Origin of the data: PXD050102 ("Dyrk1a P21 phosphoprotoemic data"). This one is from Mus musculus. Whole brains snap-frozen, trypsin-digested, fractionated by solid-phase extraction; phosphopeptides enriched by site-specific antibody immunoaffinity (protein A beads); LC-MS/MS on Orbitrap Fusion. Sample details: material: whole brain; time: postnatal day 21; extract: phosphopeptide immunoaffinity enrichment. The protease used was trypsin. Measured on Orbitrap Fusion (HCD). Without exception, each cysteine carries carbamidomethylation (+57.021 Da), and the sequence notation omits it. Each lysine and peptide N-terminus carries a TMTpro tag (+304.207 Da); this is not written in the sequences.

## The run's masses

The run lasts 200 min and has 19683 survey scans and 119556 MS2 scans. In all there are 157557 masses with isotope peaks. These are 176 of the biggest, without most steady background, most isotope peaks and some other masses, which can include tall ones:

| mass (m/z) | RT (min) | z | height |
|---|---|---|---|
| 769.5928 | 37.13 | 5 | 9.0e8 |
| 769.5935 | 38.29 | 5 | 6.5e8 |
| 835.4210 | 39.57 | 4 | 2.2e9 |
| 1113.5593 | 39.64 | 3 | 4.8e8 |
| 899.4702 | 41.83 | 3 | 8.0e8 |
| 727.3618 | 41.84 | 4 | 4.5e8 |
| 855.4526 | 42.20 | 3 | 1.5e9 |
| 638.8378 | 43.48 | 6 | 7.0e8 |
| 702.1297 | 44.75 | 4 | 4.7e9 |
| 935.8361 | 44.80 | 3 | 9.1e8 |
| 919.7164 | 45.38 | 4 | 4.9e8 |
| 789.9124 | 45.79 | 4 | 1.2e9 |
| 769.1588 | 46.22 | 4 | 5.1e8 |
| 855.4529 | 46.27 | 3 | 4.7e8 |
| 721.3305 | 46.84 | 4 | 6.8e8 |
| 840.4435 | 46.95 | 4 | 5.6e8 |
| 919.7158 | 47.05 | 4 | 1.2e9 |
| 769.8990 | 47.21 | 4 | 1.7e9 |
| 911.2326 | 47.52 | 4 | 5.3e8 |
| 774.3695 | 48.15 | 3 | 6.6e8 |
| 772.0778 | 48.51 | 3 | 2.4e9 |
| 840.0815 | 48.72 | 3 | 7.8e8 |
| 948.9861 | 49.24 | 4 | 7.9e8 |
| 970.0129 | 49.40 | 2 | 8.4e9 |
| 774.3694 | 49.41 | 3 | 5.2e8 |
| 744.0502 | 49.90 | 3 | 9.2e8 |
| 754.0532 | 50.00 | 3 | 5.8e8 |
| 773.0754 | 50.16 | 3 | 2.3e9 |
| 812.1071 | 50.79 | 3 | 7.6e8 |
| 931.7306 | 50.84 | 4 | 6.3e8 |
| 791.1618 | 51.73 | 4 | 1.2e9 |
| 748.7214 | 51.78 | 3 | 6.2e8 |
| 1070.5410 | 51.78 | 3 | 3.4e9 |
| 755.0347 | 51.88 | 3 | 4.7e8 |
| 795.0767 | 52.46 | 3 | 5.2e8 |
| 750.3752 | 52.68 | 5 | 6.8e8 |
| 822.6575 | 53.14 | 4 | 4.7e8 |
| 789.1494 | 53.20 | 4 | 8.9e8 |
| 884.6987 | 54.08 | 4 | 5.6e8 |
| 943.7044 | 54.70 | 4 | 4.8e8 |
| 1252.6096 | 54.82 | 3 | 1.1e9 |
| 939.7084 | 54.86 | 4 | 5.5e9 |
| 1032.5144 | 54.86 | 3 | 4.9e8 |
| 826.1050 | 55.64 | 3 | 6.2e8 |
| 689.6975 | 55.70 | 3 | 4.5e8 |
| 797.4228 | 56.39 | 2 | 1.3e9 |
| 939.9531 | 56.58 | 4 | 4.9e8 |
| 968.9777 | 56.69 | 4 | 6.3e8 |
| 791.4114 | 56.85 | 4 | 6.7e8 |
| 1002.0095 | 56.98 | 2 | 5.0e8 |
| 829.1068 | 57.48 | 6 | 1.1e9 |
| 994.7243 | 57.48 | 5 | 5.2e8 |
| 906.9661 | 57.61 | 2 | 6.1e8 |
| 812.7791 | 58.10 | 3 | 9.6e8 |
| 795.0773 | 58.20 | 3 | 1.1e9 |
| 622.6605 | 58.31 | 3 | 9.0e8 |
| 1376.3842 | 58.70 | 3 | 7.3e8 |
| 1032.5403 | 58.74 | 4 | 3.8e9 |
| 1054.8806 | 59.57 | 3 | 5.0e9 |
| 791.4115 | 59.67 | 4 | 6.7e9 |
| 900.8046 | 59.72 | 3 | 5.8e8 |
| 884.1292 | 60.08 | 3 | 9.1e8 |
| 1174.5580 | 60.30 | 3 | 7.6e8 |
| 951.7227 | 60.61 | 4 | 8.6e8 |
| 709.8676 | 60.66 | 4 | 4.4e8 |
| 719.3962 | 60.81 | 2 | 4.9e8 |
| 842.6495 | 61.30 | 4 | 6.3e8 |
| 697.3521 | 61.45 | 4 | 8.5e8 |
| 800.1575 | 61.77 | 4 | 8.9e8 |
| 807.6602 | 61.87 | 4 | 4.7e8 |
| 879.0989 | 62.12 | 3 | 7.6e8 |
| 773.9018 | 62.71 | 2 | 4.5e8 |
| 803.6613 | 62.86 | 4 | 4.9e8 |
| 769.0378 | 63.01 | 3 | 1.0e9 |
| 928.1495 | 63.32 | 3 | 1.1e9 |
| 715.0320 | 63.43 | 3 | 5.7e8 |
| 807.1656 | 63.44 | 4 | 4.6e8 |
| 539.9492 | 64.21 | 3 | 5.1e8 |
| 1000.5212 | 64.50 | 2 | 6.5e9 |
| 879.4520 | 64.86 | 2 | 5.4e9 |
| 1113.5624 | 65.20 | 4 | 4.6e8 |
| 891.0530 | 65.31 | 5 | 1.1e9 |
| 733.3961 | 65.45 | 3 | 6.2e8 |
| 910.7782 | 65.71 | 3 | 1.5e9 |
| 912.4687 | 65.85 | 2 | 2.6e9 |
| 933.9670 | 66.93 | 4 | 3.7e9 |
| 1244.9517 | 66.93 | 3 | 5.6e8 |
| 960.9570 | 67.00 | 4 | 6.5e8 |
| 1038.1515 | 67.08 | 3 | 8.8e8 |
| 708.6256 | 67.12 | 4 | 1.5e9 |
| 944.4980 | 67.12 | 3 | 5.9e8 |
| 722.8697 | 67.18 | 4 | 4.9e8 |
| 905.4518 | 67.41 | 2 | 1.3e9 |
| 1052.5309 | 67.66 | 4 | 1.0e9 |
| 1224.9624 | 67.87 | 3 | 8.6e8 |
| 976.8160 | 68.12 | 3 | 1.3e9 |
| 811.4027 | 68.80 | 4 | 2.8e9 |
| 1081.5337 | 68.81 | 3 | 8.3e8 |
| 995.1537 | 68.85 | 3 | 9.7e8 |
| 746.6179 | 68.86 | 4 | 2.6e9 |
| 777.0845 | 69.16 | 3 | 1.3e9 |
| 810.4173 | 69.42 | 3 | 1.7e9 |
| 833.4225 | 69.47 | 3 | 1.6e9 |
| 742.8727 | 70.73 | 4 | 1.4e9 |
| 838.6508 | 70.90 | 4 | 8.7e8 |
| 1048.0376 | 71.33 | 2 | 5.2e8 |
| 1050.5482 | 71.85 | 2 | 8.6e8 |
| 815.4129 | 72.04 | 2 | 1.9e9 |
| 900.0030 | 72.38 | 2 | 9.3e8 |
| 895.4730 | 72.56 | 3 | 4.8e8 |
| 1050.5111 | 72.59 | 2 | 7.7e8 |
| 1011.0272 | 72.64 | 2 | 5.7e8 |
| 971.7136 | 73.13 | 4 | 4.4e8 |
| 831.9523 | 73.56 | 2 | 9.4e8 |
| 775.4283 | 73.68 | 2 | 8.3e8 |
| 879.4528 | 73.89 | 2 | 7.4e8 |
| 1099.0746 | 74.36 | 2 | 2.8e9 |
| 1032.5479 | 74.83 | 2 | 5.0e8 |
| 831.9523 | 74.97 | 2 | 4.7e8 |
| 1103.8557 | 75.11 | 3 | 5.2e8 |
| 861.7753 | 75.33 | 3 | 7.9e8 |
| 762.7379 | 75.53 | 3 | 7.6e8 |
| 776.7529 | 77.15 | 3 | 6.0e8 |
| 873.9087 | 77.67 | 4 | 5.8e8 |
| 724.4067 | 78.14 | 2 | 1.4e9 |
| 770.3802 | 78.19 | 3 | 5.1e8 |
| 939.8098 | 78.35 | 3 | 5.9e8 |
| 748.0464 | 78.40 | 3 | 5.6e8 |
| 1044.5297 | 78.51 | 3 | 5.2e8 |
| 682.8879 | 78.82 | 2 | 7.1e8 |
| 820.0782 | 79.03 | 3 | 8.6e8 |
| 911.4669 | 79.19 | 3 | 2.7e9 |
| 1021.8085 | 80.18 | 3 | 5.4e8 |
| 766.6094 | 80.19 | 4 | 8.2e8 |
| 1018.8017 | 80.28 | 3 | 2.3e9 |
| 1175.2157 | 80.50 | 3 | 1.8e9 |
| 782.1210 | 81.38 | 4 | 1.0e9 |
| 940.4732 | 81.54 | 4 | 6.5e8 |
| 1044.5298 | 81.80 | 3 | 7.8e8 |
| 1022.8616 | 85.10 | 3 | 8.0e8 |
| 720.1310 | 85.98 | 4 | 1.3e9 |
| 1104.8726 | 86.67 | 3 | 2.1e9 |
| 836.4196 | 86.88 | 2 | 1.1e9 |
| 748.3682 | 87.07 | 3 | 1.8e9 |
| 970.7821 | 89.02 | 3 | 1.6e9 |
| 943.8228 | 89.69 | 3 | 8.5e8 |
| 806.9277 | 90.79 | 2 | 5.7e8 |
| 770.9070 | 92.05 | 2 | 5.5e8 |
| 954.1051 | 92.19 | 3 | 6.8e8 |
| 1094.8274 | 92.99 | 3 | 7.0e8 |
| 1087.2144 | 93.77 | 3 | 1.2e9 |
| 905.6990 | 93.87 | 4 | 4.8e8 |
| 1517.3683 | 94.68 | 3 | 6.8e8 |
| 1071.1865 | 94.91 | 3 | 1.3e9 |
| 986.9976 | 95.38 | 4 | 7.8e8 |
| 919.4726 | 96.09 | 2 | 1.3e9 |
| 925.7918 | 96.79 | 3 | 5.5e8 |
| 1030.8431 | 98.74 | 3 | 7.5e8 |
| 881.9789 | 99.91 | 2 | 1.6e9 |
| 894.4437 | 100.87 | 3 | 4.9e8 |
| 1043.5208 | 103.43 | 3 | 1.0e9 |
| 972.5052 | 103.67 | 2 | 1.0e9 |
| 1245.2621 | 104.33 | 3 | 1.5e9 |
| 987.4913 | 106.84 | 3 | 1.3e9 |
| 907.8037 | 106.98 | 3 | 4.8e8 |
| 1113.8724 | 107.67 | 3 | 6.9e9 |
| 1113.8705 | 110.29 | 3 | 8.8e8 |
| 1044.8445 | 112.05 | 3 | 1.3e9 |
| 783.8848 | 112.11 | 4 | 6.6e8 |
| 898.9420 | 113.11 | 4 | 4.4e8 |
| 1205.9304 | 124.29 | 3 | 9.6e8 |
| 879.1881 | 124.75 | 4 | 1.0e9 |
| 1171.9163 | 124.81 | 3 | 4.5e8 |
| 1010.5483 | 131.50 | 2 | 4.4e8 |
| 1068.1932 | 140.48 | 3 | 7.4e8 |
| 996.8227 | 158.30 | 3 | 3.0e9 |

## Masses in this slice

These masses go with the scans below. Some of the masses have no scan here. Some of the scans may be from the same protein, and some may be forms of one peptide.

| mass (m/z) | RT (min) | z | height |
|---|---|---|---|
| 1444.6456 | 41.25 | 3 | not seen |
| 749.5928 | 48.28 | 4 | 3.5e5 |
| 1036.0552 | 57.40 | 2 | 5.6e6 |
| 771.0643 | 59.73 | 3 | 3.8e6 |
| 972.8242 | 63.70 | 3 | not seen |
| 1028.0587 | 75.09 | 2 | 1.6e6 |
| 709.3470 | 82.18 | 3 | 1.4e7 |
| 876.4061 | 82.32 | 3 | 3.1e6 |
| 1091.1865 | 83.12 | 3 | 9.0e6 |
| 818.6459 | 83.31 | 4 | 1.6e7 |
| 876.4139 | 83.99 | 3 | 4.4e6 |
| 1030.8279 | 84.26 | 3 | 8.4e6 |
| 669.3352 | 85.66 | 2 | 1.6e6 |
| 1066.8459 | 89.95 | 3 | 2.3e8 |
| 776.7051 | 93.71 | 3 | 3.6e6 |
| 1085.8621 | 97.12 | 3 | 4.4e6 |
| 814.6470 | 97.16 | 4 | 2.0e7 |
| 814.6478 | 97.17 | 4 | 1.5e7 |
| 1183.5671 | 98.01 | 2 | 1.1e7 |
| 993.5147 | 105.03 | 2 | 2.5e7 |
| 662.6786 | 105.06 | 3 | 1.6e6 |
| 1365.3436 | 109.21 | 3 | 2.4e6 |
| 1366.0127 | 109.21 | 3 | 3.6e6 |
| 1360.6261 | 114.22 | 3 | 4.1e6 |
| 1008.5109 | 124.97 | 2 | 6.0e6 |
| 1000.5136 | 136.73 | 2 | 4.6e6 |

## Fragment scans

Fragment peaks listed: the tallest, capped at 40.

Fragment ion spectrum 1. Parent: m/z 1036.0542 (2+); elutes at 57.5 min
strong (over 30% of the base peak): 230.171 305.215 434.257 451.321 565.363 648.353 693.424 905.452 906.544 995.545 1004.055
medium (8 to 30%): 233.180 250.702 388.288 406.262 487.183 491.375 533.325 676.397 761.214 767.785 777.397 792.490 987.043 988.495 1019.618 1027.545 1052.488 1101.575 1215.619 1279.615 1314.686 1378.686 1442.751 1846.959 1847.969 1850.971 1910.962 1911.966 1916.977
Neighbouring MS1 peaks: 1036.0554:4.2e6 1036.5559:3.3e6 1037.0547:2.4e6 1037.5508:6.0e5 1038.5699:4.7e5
Best match: EVDEQM(ox)LNVQNK
Probability: 99%
Alternatives: -
Assigned peaks: 1004.06 parent-CH4SO++; 451.32 y1; 693.42 y3; 565.36 y2; 648.35 b3; 434.26 b1; 305.22 tag ion; 905.45 b5; 777.40 b4; 533.33 b2; 792.49 y4; 988.50 b6-CH4SO; 1314.69 b9-CH4SO; 1027.55 parent-NH3++; 1215.62 b8-CH4SO; 676.40 y3-NH3; 406.26 a1; 1052.49 b6; 1101.58 b7-CH4SO; 1019.62 y6; 1378.69 b9; 1279.62 b8; 1442.75 b10-CH4SO

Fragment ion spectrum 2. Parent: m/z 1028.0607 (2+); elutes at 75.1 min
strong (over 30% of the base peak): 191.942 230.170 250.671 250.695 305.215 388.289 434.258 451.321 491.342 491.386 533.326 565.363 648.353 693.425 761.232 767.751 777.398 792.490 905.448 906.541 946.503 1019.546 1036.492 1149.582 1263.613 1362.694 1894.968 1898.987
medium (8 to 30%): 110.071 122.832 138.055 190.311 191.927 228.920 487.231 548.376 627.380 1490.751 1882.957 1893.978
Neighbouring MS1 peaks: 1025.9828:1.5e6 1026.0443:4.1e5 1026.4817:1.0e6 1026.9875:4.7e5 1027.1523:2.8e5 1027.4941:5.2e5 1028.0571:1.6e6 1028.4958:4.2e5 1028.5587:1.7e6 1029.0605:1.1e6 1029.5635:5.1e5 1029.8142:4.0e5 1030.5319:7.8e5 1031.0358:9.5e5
Against scan 1, the neutral mass is about 15.99 Da lighter. Shared peaks include scan 1's b2, b3, b4, b5, y1, y2, y3 and y4. Shifted by that mass: that scan's b6 to 1036.49, b8 to 1263.61, b9 to 1362.69.
Best match: EVDEQMLNVQNK
Probability: 99%
Alternatives: -
Assigned peaks: 693.43 y3; 565.36 y2; 451.32 y1; 648.35 b3; 1036.49 b6; 434.26 b1; 1263.61 b8; 305.22 tag ion; 905.45 b5; 906.54 y5; 1019.55 parent-NH3++; 1362.69 b9; 792.49 y4; 1149.58 b7; 533.33 b2; 777.40 b4; 487.23 int. QMLN; 1490.75 b10

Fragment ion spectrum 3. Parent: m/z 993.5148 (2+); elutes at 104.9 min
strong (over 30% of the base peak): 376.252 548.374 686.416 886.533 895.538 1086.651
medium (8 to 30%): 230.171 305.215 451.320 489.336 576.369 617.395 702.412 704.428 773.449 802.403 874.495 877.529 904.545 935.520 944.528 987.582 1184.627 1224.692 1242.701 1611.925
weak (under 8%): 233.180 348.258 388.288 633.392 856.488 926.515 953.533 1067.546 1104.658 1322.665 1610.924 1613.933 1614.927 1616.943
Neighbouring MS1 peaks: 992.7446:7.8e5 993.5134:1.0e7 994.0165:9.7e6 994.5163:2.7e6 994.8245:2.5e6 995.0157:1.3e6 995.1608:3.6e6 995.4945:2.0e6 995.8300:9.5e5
Best match: ALSGS(ph)ATLVSS(ph)PK
Probability: 85%
Alternatives: ALSGSAT(ph)LVSS(ph)PK (10%)
Positional isomers that this scan does not fully resolve.
Assigned peaks under the best match: 548.37 y2; 1086.65 b9-H3PO4; 376.25 b1; 489.34 b2; 944.53 parent-H3PO4++; 987.58 b8-H3PO4; 702.41 b5-H3PO4; 704.43 y4-H3PO4; 305.22 tag ion; 451.32 y1; 773.45 b6-H3PO4; 617.40 y3-H3PO4; 1184.63 b9; 576.37 b3; 874.50 b7-H3PO4; 802.40 y4; 633.39 b4; 1067.55 b8-H2O; 348.26 a1

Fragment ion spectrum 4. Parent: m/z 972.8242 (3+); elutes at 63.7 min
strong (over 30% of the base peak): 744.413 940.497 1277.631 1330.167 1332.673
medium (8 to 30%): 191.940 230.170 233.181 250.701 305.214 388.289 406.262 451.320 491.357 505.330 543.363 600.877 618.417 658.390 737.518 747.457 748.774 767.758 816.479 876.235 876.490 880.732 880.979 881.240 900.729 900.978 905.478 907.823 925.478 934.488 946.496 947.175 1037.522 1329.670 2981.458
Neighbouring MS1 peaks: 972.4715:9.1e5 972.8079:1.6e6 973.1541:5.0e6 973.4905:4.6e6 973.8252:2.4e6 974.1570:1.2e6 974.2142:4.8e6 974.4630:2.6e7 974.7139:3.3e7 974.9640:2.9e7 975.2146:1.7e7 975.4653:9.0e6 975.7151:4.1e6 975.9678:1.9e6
Best match: TVLES(ph)GGETGDGDNDTTKK
Probability: 85%
Alternatives: TVLESGGET(ph)GDGDNDTTKK (15%)
Positional isomers that this scan does not fully resolve.
Assigned peaks under the best match: 1332.67 b11-H3PO4; 451.32 y1; 505.33 b2; 406.26 b1; 618.42 b3; 543.36 y4++; 747.46 b4; 305.21 tag ion; 816.48 b5-H3PO4; 600.88 y5++

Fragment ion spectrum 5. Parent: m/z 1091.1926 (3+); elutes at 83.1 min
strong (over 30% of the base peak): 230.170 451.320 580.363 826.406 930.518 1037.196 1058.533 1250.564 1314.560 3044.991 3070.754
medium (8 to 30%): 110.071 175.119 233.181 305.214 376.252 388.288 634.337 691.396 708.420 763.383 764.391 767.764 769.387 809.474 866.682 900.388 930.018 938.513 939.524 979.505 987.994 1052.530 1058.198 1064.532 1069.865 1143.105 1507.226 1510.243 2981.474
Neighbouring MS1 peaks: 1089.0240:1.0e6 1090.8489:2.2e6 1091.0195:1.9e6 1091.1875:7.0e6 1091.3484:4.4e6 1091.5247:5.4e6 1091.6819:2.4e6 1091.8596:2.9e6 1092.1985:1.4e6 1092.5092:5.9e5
Best match: FGS(ph)ADNIAHLKDPM(ox)EDGPPEEAAR
Probability: 90%
Alternatives: -
Assigned peaks: 826.41 y8; 1058.53 parent-H3PO4+++; 1250.56 y12-CH4SO; 930.52 b12-H3PO4++; 1314.56 y12; 305.21 tag ion; 979.51 b12++; 1069.87 parent-CH4SO+++; 175.12 y1; 764.39 b5-H3PO4; 110.07 imm H; 987.99 y15++; 769.39 y7

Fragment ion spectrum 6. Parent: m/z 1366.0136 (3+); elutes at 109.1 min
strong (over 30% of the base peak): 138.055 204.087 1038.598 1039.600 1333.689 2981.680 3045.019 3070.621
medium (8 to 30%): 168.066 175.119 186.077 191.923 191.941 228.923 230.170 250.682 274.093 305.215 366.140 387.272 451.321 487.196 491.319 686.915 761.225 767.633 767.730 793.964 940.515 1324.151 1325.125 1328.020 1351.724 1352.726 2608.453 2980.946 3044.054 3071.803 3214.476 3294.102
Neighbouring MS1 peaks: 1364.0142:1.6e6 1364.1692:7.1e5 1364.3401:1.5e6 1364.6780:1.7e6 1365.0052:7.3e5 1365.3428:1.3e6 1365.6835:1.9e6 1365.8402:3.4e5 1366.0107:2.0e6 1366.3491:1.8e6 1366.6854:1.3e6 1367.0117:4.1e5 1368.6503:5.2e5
Best match: TYEQIKVDENENCSSLGS(ph)PSEPPQTLDLVR picked at isotope +2
Probability: 25%
Alternatives: TY(ph)EQIKVDENENCSSLGSPSEPPQTLDLVR picked at isotope +2 (20%); T(ph)YEQIKVDENENCSSLGSPSEPPQTLDLVR picked at isotope +2 (5%)
Positional isomers that this scan does not fully resolve.
Assigned peaks under the best match: 1039.60 y9 M+1; 1038.60 y9; 1333.69 y12-H2O; 1352.73 y12 M+1; 387.27 y3; 175.12 y1; 305.22 tag ion; 1351.72 y12

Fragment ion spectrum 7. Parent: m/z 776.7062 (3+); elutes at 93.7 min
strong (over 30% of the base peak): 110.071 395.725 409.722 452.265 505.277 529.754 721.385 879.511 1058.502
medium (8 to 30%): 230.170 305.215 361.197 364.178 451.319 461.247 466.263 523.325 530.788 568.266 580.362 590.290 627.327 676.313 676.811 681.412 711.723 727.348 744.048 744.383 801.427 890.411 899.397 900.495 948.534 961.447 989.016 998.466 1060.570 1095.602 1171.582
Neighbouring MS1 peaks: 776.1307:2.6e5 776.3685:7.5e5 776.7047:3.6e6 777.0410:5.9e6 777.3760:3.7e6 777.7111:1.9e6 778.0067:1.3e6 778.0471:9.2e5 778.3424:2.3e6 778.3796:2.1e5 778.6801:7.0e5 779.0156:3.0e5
Best match: MS(ph)PAQVHFS(ph)PTTEK
Probability: 99%
Alternatives: -
Assigned peaks: 110.07 imm H; 879.51 y5; 505.28 b2-H3PO4; 451.32 y1; 744.38 parent-H3PO4+++ M+1; 948.53 y6-H3PO4; 998.47 b6; 900.50 b6-H3PO4; 1095.60 y7-H3PO4; 890.41 b13-H3PO4++; 801.43 b5-H3PO4; 899.40 b5; 676.81 b9-H3PO4++ M+1; 568.27 b7++; 580.36 y2; 676.31 b9-H3PO4++; 681.41 y3; 744.05 parent-H3PO4+++; 305.22 tag ion

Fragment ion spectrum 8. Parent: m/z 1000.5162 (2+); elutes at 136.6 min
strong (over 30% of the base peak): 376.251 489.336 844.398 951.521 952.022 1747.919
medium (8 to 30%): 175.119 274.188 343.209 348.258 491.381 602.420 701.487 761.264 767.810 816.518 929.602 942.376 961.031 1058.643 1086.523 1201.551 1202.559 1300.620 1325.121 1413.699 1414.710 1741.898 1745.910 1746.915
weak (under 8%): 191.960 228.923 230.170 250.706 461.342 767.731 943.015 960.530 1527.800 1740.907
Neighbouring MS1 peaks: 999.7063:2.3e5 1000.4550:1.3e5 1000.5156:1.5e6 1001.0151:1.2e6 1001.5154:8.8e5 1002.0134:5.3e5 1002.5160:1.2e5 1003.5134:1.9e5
Best match: AILVDLEPGTMDS(ph)VR
Probability: 98%
Alternatives: -
Assigned peaks: 952.02 parent-H3PO4++ M+1; 951.52 parent-H3PO4++; 376.25 b1; 844.40 y8-H3PO4; 489.34 b2; 602.42 b3; 274.19 y2; 816.52 b5; 175.12 y1; 1086.52 y10-H3PO4; 1058.64 b7; 343.21 y3-H3PO4; 701.49 b4; 1202.56 y11-H3PO4 M+1; 1414.71 y13-H3PO4 M+1; 1201.55 y11-H3PO4; 1413.70 y13-H3PO4; 348.26 a1; 1300.62 y12-H3PO4; 942.38 y8; 929.60 b6; 461.34 a2

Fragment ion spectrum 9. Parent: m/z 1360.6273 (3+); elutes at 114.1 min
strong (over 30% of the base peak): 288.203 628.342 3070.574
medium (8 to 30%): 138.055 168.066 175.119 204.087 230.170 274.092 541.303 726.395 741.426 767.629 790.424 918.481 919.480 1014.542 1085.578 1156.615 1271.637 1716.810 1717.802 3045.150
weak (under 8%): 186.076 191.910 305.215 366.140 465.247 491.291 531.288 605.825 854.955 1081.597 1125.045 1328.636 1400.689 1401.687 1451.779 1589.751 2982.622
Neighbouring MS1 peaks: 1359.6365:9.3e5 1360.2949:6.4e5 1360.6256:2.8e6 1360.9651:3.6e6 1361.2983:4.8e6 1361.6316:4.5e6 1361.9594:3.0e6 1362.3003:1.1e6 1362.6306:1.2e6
Best match: CKS(ph)DELQQQQGEEDGAGMEDAACLLPGADLR
Probability: 99%
Alternatives: -
Assigned peaks: 628.34 y6; 288.20 y2; 741.43 y7; 1156.62 y11; 175.12 y1; 1014.54 y9; 1717.80 y17 M+1; 726.40 b7-H3PO4++; 790.42 b8-H3PO4++; 541.30 b4-H3PO4++; 1271.64 y12; 1085.58 y10; 918.48 b10-H3PO4++; 1716.81 y17; 305.22 tag ion; 605.83 b5-H3PO4++; 1401.69 y13 M+1; 531.29 y5; 1081.60 b4-H3PO4; 1400.69 y13; 465.25 b1; 1451.78 b7-H3PO4

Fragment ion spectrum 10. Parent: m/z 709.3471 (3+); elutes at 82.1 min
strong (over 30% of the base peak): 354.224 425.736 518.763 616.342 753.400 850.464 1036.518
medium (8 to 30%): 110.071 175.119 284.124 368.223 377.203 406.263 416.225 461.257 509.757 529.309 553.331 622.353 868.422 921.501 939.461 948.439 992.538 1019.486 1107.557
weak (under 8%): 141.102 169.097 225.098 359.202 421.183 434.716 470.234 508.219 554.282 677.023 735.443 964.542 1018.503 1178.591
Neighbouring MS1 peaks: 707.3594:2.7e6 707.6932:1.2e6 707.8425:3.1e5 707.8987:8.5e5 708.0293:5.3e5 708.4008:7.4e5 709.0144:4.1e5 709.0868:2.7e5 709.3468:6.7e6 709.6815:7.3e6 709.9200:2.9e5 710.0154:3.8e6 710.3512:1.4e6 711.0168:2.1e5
Best match: TFS(ph)LDAAPADHSLGPSR
Probability: 99%
Alternatives: -
Assigned peaks: 1036.52 y10; 518.76 y10++; 753.40 y7; 850.46 b5-H3PO4; 616.34 y6; 622.35 b3-H3PO4; 992.54 b7-H3PO4; 406.26 b1; 416.23 y4; 921.50 b6-H3PO4; 529.31 y5; 110.07 imm H; 868.42 y8; 553.33 b2; 939.46 y9; 509.76 y10-H2O++; 284.12 int. PAD; 1019.49 b6; 948.44 b5; 377.20 y7++; 175.12 y1; 1107.56 y11; 470.23 y9++; 225.10 int. HS; 554.28 y11++; 1178.59 y12; 735.44 b4-H3PO4; 1018.50 y10-H2O; 141.10 int. AP-CO; 359.20 y3; 169.10 int. AP; 434.72 y8++; 421.18 int. PADH; 508.22 int. PADHS

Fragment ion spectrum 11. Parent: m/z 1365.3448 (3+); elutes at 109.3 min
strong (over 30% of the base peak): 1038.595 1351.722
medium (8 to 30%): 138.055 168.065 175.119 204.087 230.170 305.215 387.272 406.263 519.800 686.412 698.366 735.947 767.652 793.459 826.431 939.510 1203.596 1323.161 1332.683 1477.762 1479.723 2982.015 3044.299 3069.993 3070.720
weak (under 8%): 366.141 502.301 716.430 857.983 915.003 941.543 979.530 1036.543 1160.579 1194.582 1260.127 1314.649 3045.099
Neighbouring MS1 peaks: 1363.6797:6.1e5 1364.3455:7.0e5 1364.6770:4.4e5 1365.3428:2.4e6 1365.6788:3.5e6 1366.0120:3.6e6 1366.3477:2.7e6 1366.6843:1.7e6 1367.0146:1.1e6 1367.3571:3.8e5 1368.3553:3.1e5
Best match: TYEQIKVDENENCSSLGS(ph)PSEPPQTLDLVR
Probability: 98%
Alternatives: -
Assigned peaks: 1038.60 y9; 1351.72 y12; 387.27 y3; 1332.68 parent-H3PO4+++; 793.46 b8++; 175.12 y1; 1323.16 b18-H3PO4++; 686.41 b6++; 519.80 y9++; 1477.76 y14-H3PO4; 735.95 b7++; 1479.72 b21-H3PO4++; 939.51 b5; 406.26 b1; 305.22 tag ion; 698.37 b3; 826.43 b4; 1203.60 b15++; 979.53 b11++; 915.00 b10++; 857.98 b9++; 941.54 y8; 502.30 y4; 716.43 y6; 1036.54 b12++; 1194.58 b15-H2O++; 1260.13 b16++

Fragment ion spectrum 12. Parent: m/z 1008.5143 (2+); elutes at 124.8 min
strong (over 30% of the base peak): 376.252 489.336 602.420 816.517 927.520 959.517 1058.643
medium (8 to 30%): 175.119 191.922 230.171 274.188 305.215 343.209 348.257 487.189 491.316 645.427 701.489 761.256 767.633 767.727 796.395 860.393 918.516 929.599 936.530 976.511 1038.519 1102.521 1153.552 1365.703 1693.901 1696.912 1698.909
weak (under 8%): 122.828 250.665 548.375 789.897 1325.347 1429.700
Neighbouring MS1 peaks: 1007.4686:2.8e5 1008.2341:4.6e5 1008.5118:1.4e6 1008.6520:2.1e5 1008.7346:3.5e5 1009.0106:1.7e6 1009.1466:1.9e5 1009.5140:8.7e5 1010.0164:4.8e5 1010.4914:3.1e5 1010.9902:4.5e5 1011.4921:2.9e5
Relative to scan 8, the neutral mass is about 16.00 Da heavier. Shared peaks include that scan's b2, b3, b4, b5, b6, b7, y1 and y2.
Best match: AILVDLEPGTM(ox)DS(ph)VR
Probability: 98%
Alternatives: -
Assigned peaks: 959.52 parent-H3PO4++; 376.25 b1; 489.34 b2; 816.52 b5; 1058.64 b7; 602.42 b3; 175.12 y1; 860.39 y8-H3PO4; 701.49 b4; 274.19 y2; 343.21 y3-H3PO4; 929.60 b6; 976.51 parent-CH4SO++; 305.22 tag ion; 1102.52 y10-H3PO4; 348.26 a1; 1429.70 y13-H3PO4

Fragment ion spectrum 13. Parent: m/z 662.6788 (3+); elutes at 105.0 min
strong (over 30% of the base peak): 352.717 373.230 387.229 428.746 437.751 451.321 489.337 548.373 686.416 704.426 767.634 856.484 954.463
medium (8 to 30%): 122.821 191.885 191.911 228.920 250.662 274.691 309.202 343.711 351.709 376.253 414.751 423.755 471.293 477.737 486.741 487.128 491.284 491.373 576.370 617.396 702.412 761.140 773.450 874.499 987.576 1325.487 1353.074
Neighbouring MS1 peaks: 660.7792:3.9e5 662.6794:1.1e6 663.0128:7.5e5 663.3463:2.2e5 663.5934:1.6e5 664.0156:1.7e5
Same neutral mass as scan 3, in a different charge state and at about the same time. Recurring here: that scan's b1, b2, b3, y1 and y2.
Best match: ALSGS(ph)ATLVSS(ph)PK
Probability: 95%
Alternatives: -
Assigned peaks: 548.37 y2; 704.43 y4-H3PO4; 954.46 b7-H2O; 352.72 y4-H3PO4++; 451.32 y1; 489.34 b2; 309.20 y3-H3PO4++; 773.45 b6-H3PO4; 702.41 b5-H3PO4; 874.50 b7-H3PO4; 617.40 y3-H3PO4; 376.25 b1; 987.58 b8-H3PO4; 576.37 b3; 274.69 y2++

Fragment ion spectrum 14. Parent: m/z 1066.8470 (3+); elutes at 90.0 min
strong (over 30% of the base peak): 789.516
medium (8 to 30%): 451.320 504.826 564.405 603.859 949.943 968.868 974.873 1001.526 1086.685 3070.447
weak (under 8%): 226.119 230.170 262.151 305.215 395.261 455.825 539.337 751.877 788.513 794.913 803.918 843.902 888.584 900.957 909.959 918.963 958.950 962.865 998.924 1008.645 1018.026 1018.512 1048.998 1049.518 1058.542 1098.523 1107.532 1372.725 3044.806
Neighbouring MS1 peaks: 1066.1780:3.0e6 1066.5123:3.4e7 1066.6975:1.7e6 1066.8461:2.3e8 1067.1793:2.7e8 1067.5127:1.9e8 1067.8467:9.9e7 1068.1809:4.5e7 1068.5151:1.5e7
Best match: KRDS(ph)ES(ph)ESDET(ph)PTVPQLK
Probability: 60%
Alternatives: KRDS(ph)ES(ph)ES(ph)DETPTVPQLK (30%); KRDS(ph)ESES(ph)DET(ph)PTVPQLK (5%)
Positional isomers that this scan does not fully resolve.
Assigned peaks under the best match: 789.52 y4; 451.32 y1; 1086.69 y7; 504.83 b3++; 564.41 y2; 603.86 b5-H3PO4++; 395.26 y4++; 888.58 y5; 539.34 b4-H3PO4++; 1008.65 b3; 226.12 int. PQ; 751.88 b7-H3PO4++; 305.22 tag ion

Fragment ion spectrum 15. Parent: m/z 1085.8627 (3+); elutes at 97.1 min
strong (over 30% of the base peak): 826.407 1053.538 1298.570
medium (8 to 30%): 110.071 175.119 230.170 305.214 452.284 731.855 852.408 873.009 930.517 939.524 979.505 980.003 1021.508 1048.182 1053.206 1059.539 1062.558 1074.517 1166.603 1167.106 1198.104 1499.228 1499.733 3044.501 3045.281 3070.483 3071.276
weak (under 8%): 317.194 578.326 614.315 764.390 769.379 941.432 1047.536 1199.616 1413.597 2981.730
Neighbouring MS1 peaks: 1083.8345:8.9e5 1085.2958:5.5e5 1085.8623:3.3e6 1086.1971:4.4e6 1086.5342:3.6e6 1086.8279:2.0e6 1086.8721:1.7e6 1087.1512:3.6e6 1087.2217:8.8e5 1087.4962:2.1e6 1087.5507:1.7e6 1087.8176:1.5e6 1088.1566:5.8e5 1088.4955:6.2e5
Compared with scan 5, the neutral mass is about 15.99 Da lighter. Shared peaks include that scan's b12++, y1, y7 and y8. Moved by the same mass, divided by the ion's charge: scan 5's y12 to 1298.57, y15++ to 980.00.
Best match: FGS(ph)ADNIAHLKDPMEDGPPEEAAR
Probability: 99%
Alternatives: -
Assigned peaks: 826.41 y8; 1298.57 y12; 930.52 b12-H3PO4++; 1053.21 parent-H3PO4+++; 1167.11 b16-H3PO4++ M+1; 980.00 y15++; 175.12 y1; 110.07 imm H; 305.21 tag ion; 979.51 b12++; 452.28 b1; 1062.56 b8-H3PO4; 873.01 b11-H3PO4++; 1166.60 b16-H3PO4++; 764.39 b5-H3PO4; 317.19 y3; 1199.62 b9-H3PO4; 578.33 b3-H3PO4; 941.43 y9; 1413.60 y13; 769.38 y7

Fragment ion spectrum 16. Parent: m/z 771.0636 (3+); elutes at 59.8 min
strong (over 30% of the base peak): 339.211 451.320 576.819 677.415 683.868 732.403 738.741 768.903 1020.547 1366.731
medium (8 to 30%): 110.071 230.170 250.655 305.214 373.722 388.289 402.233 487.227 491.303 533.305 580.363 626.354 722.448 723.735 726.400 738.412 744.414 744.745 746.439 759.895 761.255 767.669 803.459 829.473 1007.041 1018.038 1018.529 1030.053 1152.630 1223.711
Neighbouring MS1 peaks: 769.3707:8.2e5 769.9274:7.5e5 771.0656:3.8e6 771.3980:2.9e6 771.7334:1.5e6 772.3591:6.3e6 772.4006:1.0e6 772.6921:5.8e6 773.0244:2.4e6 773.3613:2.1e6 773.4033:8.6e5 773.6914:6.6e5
Best match: RPYGSSLSVDTS(ph)PEK
Probability: 99%
Alternatives: -
Assigned peaks: 683.87 b10++; 677.42 y3; 451.32 y1; 339.21 y3++; 738.74 parent-H3PO4+++ M+1; 576.82 b8++; 768.90 b12-H3PO4++; 1366.73 b10; 305.21 tag ion; 738.41 parent-H3PO4+++; 580.36 y2; 626.35 b9++; 746.44 y4-H3PO4; 533.31 b7++; 1152.63 b8; 373.72 y4-H3PO4++

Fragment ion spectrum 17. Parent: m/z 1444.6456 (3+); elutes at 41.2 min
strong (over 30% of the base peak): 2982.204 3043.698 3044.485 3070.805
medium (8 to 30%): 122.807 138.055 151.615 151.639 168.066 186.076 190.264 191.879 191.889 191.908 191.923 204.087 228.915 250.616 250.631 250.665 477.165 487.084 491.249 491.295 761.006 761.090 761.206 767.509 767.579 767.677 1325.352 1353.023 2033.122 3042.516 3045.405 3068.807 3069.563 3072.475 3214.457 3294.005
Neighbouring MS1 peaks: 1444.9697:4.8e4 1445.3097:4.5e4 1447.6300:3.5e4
Best match: unidentified

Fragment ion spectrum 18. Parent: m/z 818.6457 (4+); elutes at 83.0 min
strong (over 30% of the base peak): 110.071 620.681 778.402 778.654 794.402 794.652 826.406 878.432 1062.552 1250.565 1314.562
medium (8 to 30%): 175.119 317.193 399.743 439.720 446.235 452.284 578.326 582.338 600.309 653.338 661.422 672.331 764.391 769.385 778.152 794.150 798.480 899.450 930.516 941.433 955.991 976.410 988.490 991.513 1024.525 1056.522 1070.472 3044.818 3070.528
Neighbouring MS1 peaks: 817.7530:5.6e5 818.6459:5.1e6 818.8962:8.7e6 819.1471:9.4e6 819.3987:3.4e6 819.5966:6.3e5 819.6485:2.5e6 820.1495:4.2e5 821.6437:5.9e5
The same neutral mass as scan 5, at another charge and at about the same time. Recurring here: that scan's y1, y7, y8 and y12.
Best match: FGS(ph)ADNIAHLKDPM(ox)EDGPPEEAAR
Probability: 99%
Alternatives: -
Assigned peaks: 826.41 y8; 1250.57 y12-CH4SO; 110.07 imm H; 794.40 parent-H3PO4++++ M+1; 1314.56 y12; 878.43 b6-H3PO4; 794.65 parent-H3PO4++++ M+2; 1062.55 b8-H3PO4; 794.15 parent-H3PO4++++; 764.39 b5-H3PO4; 769.39 y7; 976.41 b6; 600.31 b9-H3PO4++; 1024.53 y16-CH4SO++; 661.42 int. LKD; 653.34 b12+++; 175.12 y1; 930.52 b12-H3PO4++; 798.48 int. HLKD; 672.33 y6; 317.19 y3; 941.43 y9; 1056.52 y16++; 1070.47 y10; 991.51 b7-H3PO4; 452.28 b1; 578.33 b3-H3PO4; 446.24 y4

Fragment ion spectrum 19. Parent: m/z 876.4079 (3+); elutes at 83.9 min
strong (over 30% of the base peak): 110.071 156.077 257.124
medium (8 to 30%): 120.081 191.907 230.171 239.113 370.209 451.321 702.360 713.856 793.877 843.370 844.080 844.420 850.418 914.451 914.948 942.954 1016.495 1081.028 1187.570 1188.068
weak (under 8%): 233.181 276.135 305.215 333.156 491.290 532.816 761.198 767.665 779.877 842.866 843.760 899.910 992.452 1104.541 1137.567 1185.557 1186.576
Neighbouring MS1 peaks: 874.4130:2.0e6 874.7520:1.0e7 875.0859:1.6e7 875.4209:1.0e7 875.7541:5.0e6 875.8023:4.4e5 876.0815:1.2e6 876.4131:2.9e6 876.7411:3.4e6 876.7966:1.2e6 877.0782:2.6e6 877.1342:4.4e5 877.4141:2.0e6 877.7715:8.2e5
Best match: KES(ph)ESCDCLQGFQLTH
Probability: 90%
Alternatives: KESES(ph)CDCLQGFQLTH (10%)
Positional isomers that this scan does not fully resolve.
Assigned peaks under the best match: 156.08 y1; 110.07 imm H; 257.12 y2; 914.95 b10-H3PO4++ M+1; 120.08 imm F; 793.88 b8-H3PO4++; 713.86 b7-H3PO4++; 239.11 y2-H2O; 850.42 b9-H3PO4++; 370.21 y3; 942.95 b11-H3PO4++; 914.45 b10-H3PO4++; 843.37 b8++ M+1; 702.36 y6; 1016.50 b12-H3PO4++; 305.22 tag ion; 842.87 b8++; 532.82 b4-H3PO4++; 276.14 int. FQ; 333.16 int. QGF

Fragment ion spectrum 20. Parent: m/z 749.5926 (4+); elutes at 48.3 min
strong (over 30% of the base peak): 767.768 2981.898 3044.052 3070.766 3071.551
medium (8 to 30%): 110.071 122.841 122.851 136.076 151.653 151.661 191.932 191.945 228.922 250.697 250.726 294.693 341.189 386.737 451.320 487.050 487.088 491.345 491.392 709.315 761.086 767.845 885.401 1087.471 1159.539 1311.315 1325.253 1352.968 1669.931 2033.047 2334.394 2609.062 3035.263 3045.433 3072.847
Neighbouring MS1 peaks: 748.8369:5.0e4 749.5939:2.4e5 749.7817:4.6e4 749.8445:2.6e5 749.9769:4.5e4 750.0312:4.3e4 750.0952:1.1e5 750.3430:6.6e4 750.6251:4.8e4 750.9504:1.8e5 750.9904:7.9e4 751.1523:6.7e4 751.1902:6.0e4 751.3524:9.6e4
Best match: DCEYSQISTHSSS(ph)PMESPHK
Probability: 30%
Alternatives: DCEYSQIS(ph)THSSSPMESPHK (15%); DCEYSQISTHS(ph)SSPMESPHK (15%); DCEYSQISTHSS(ph)SPMESPHK (10%)
Positional isomers that this scan does not fully resolve.
Assigned peaks under the best match: 294.69 y2++; 709.32 b3; 136.08 imm Y; 451.32 y1; 1087.47 b6; 386.74 y4++; 110.07 imm H

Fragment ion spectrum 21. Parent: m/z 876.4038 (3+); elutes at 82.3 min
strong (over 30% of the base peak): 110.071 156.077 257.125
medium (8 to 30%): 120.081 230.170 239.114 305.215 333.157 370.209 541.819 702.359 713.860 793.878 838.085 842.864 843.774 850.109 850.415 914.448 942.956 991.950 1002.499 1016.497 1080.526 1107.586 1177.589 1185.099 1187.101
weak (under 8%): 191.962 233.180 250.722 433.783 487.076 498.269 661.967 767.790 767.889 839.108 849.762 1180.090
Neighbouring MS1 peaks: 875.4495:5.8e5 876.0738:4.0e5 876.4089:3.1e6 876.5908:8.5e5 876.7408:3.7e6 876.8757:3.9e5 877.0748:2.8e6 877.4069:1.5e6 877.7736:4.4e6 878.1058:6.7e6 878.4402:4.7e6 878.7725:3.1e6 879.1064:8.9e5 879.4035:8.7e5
Same precursor as scan 19, but 2 min earlier. A modification may sit on another residue here, which would move the fragments between the two sites. Shared peaks include scan 19's b8++, y1, y2, y3 and y6.
Best match: KESES(ph)CDCLQGFQLTH
Probability: 90%
Alternatives: KES(ph)ESCDCLQGFQLTH (5%)
Positional isomers that this scan does not fully resolve.
Assigned peaks under the best match: 156.08 y1; 257.13 y2; 110.07 imm H; 914.45 b10-H3PO4++; 713.86 b7-H3PO4++; 793.88 b8-H3PO4++; 942.96 b11-H3PO4++; 239.11 y2-H2O; 850.42 b9-H3PO4++; 120.08 imm F; 370.21 y3; 702.36 y6; 305.22 tag ion; 842.86 b8++; 1016.50 b12-H3PO4++; 541.82 b4++; 333.16 int. QGF; 991.95 b11++; 1080.53 b13-H3PO4++; 433.78 b2++; 498.27 y4

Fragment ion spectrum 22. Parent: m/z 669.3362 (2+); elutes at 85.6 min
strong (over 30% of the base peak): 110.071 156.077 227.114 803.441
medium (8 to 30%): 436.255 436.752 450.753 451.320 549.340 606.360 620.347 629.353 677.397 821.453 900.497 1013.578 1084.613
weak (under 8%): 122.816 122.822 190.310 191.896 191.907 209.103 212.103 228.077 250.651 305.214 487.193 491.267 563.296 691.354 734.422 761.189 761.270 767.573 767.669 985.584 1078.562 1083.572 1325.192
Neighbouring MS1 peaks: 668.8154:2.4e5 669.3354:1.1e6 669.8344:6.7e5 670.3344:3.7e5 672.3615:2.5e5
Best match: MLGAGS(ph)PLAH
Probability: 99%
Alternatives: -
Assigned peaks: 156.08 y1; 110.07 imm H; 227.11 y2; 803.44 b6-H3PO4; 436.26 b1; 620.35 parent-H3PO4++; 1013.58 b8-H3PO4; 677.40 b4; 1084.61 b9-H3PO4; 900.50 b7-H3PO4; 549.34 b2; 606.36 b3; 209.10 y2-H2O; 734.42 b5; 305.21 tag ion; 691.35 y8-H3PO4; 563.30 y6-H3PO4

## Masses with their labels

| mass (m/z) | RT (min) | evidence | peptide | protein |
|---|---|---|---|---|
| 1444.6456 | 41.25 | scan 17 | unknown | - |
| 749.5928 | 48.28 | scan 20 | DCEYSQISTHSSS(ph)PMESPHK (only a guess) | Zdhhc14, if the peptide is right |
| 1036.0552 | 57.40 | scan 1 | EVDEQM(ox)LNVQNK | Tubb2a (or a close relative) |
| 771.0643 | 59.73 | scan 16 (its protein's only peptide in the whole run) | RPYGSSLSVDTS(ph)PEK | Usp6nl (rests on one peptide) |
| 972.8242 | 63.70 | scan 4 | TVLES(ph)GGETGDGDNDTTKK (site uncertain) | Dkc1 |
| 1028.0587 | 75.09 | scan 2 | EVDEQMLNVQNK | Tubb2a (or a close relative) |
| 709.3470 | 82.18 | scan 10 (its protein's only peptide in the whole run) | TFS(ph)LDAAPADHSLGPSR | Rtkn (rests on one peptide) |
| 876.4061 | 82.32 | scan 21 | KESES(ph)CDCLQGFQLTH (site uncertain) | Tubb2a (or a close relative) |
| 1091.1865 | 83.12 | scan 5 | FGS(ph)ADNIAHLKDPM(ox)EDGPPEEAAR | Tmcc2 |
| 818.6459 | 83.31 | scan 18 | FGS(ph)ADNIAHLKDPM(ox)EDGPPEEAAR | Tmcc2 |
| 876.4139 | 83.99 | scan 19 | KES(ph)ESCDCLQGFQLTH (site uncertain) | Tubb2a (or a close relative) |
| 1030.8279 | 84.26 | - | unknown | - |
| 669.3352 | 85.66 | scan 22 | MLGAGS(ph)PLAH | Zdhhc14 |
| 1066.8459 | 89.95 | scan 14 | KRDS(ph)ES(ph)ESDET(ph)PTVPQLK (site uncertain) | Dkc1 |
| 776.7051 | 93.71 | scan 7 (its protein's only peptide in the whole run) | MS(ph)PAQVHFS(ph)PTTEK | Amer1 (rests on one peptide) |
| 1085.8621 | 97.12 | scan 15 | FGS(ph)ADNIAHLKDPMEDGPPEEAAR | Tmcc2 |
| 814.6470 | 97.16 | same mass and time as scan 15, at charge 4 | FGS(ph)ADNIAHLKDPMEDGPPEEAAR | Tmcc2 |
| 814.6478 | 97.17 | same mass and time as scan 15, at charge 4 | FGS(ph)ADNIAHLKDPMEDGPPEEAAR | Tmcc2 |
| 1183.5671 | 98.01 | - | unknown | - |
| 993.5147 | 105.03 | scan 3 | ALSGS(ph)ATLVSS(ph)PK (site uncertain) | Tmcc2 |
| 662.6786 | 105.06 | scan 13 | ALSGS(ph)ATLVSS(ph)PK | Tmcc2 |
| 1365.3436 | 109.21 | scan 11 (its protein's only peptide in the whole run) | TYEQIKVDENENCSSLGS(ph)PSEPPQTLDLVR | Rprd1a (rests on one peptide) |
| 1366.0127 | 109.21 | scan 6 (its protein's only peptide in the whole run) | TYEQIKVDENENCSSLGS(ph)PSEPPQTLDLVR picked at isotope +2 (only a guess) | Rprd1a, if the peptide is right (rests on one peptide) |
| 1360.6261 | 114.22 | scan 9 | CKS(ph)DELQQQQGEEDGAGMEDAACLLPGADLR | Tmcc2 |
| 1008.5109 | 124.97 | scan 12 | AILVDLEPGTM(ox)DS(ph)VR | Tubb2a (or a close relative) |
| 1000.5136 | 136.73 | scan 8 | AILVDLEPGTMDS(ph)VR | Tubb2a (or a close relative) |

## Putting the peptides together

- Scans 1, 2, 8, 12, 19 and 21: 3 peptides of Tubulin beta-2A chain (Tubb2a, Q7TMM9). These scans cover residues 63-77, 122-137 and 325-336 of its 445 residues. Each could also come from a close relative.
- Scans 3, 5, 9, 13, 15 and 18: 3 peptides of Transmembrane and coiled-coil domains protein 2 (Tmcc2, Q80W04). These scans cover residues 4-34 and 433-469 of its 706 residues.
- Scans 4 and 14: 2 peptides of H/ACA ribonucleoprotein complex subunit DKC1 (Dkc1, Q9ESX5). These scans cover residues 448-465 and 477-495 of its 509 residues.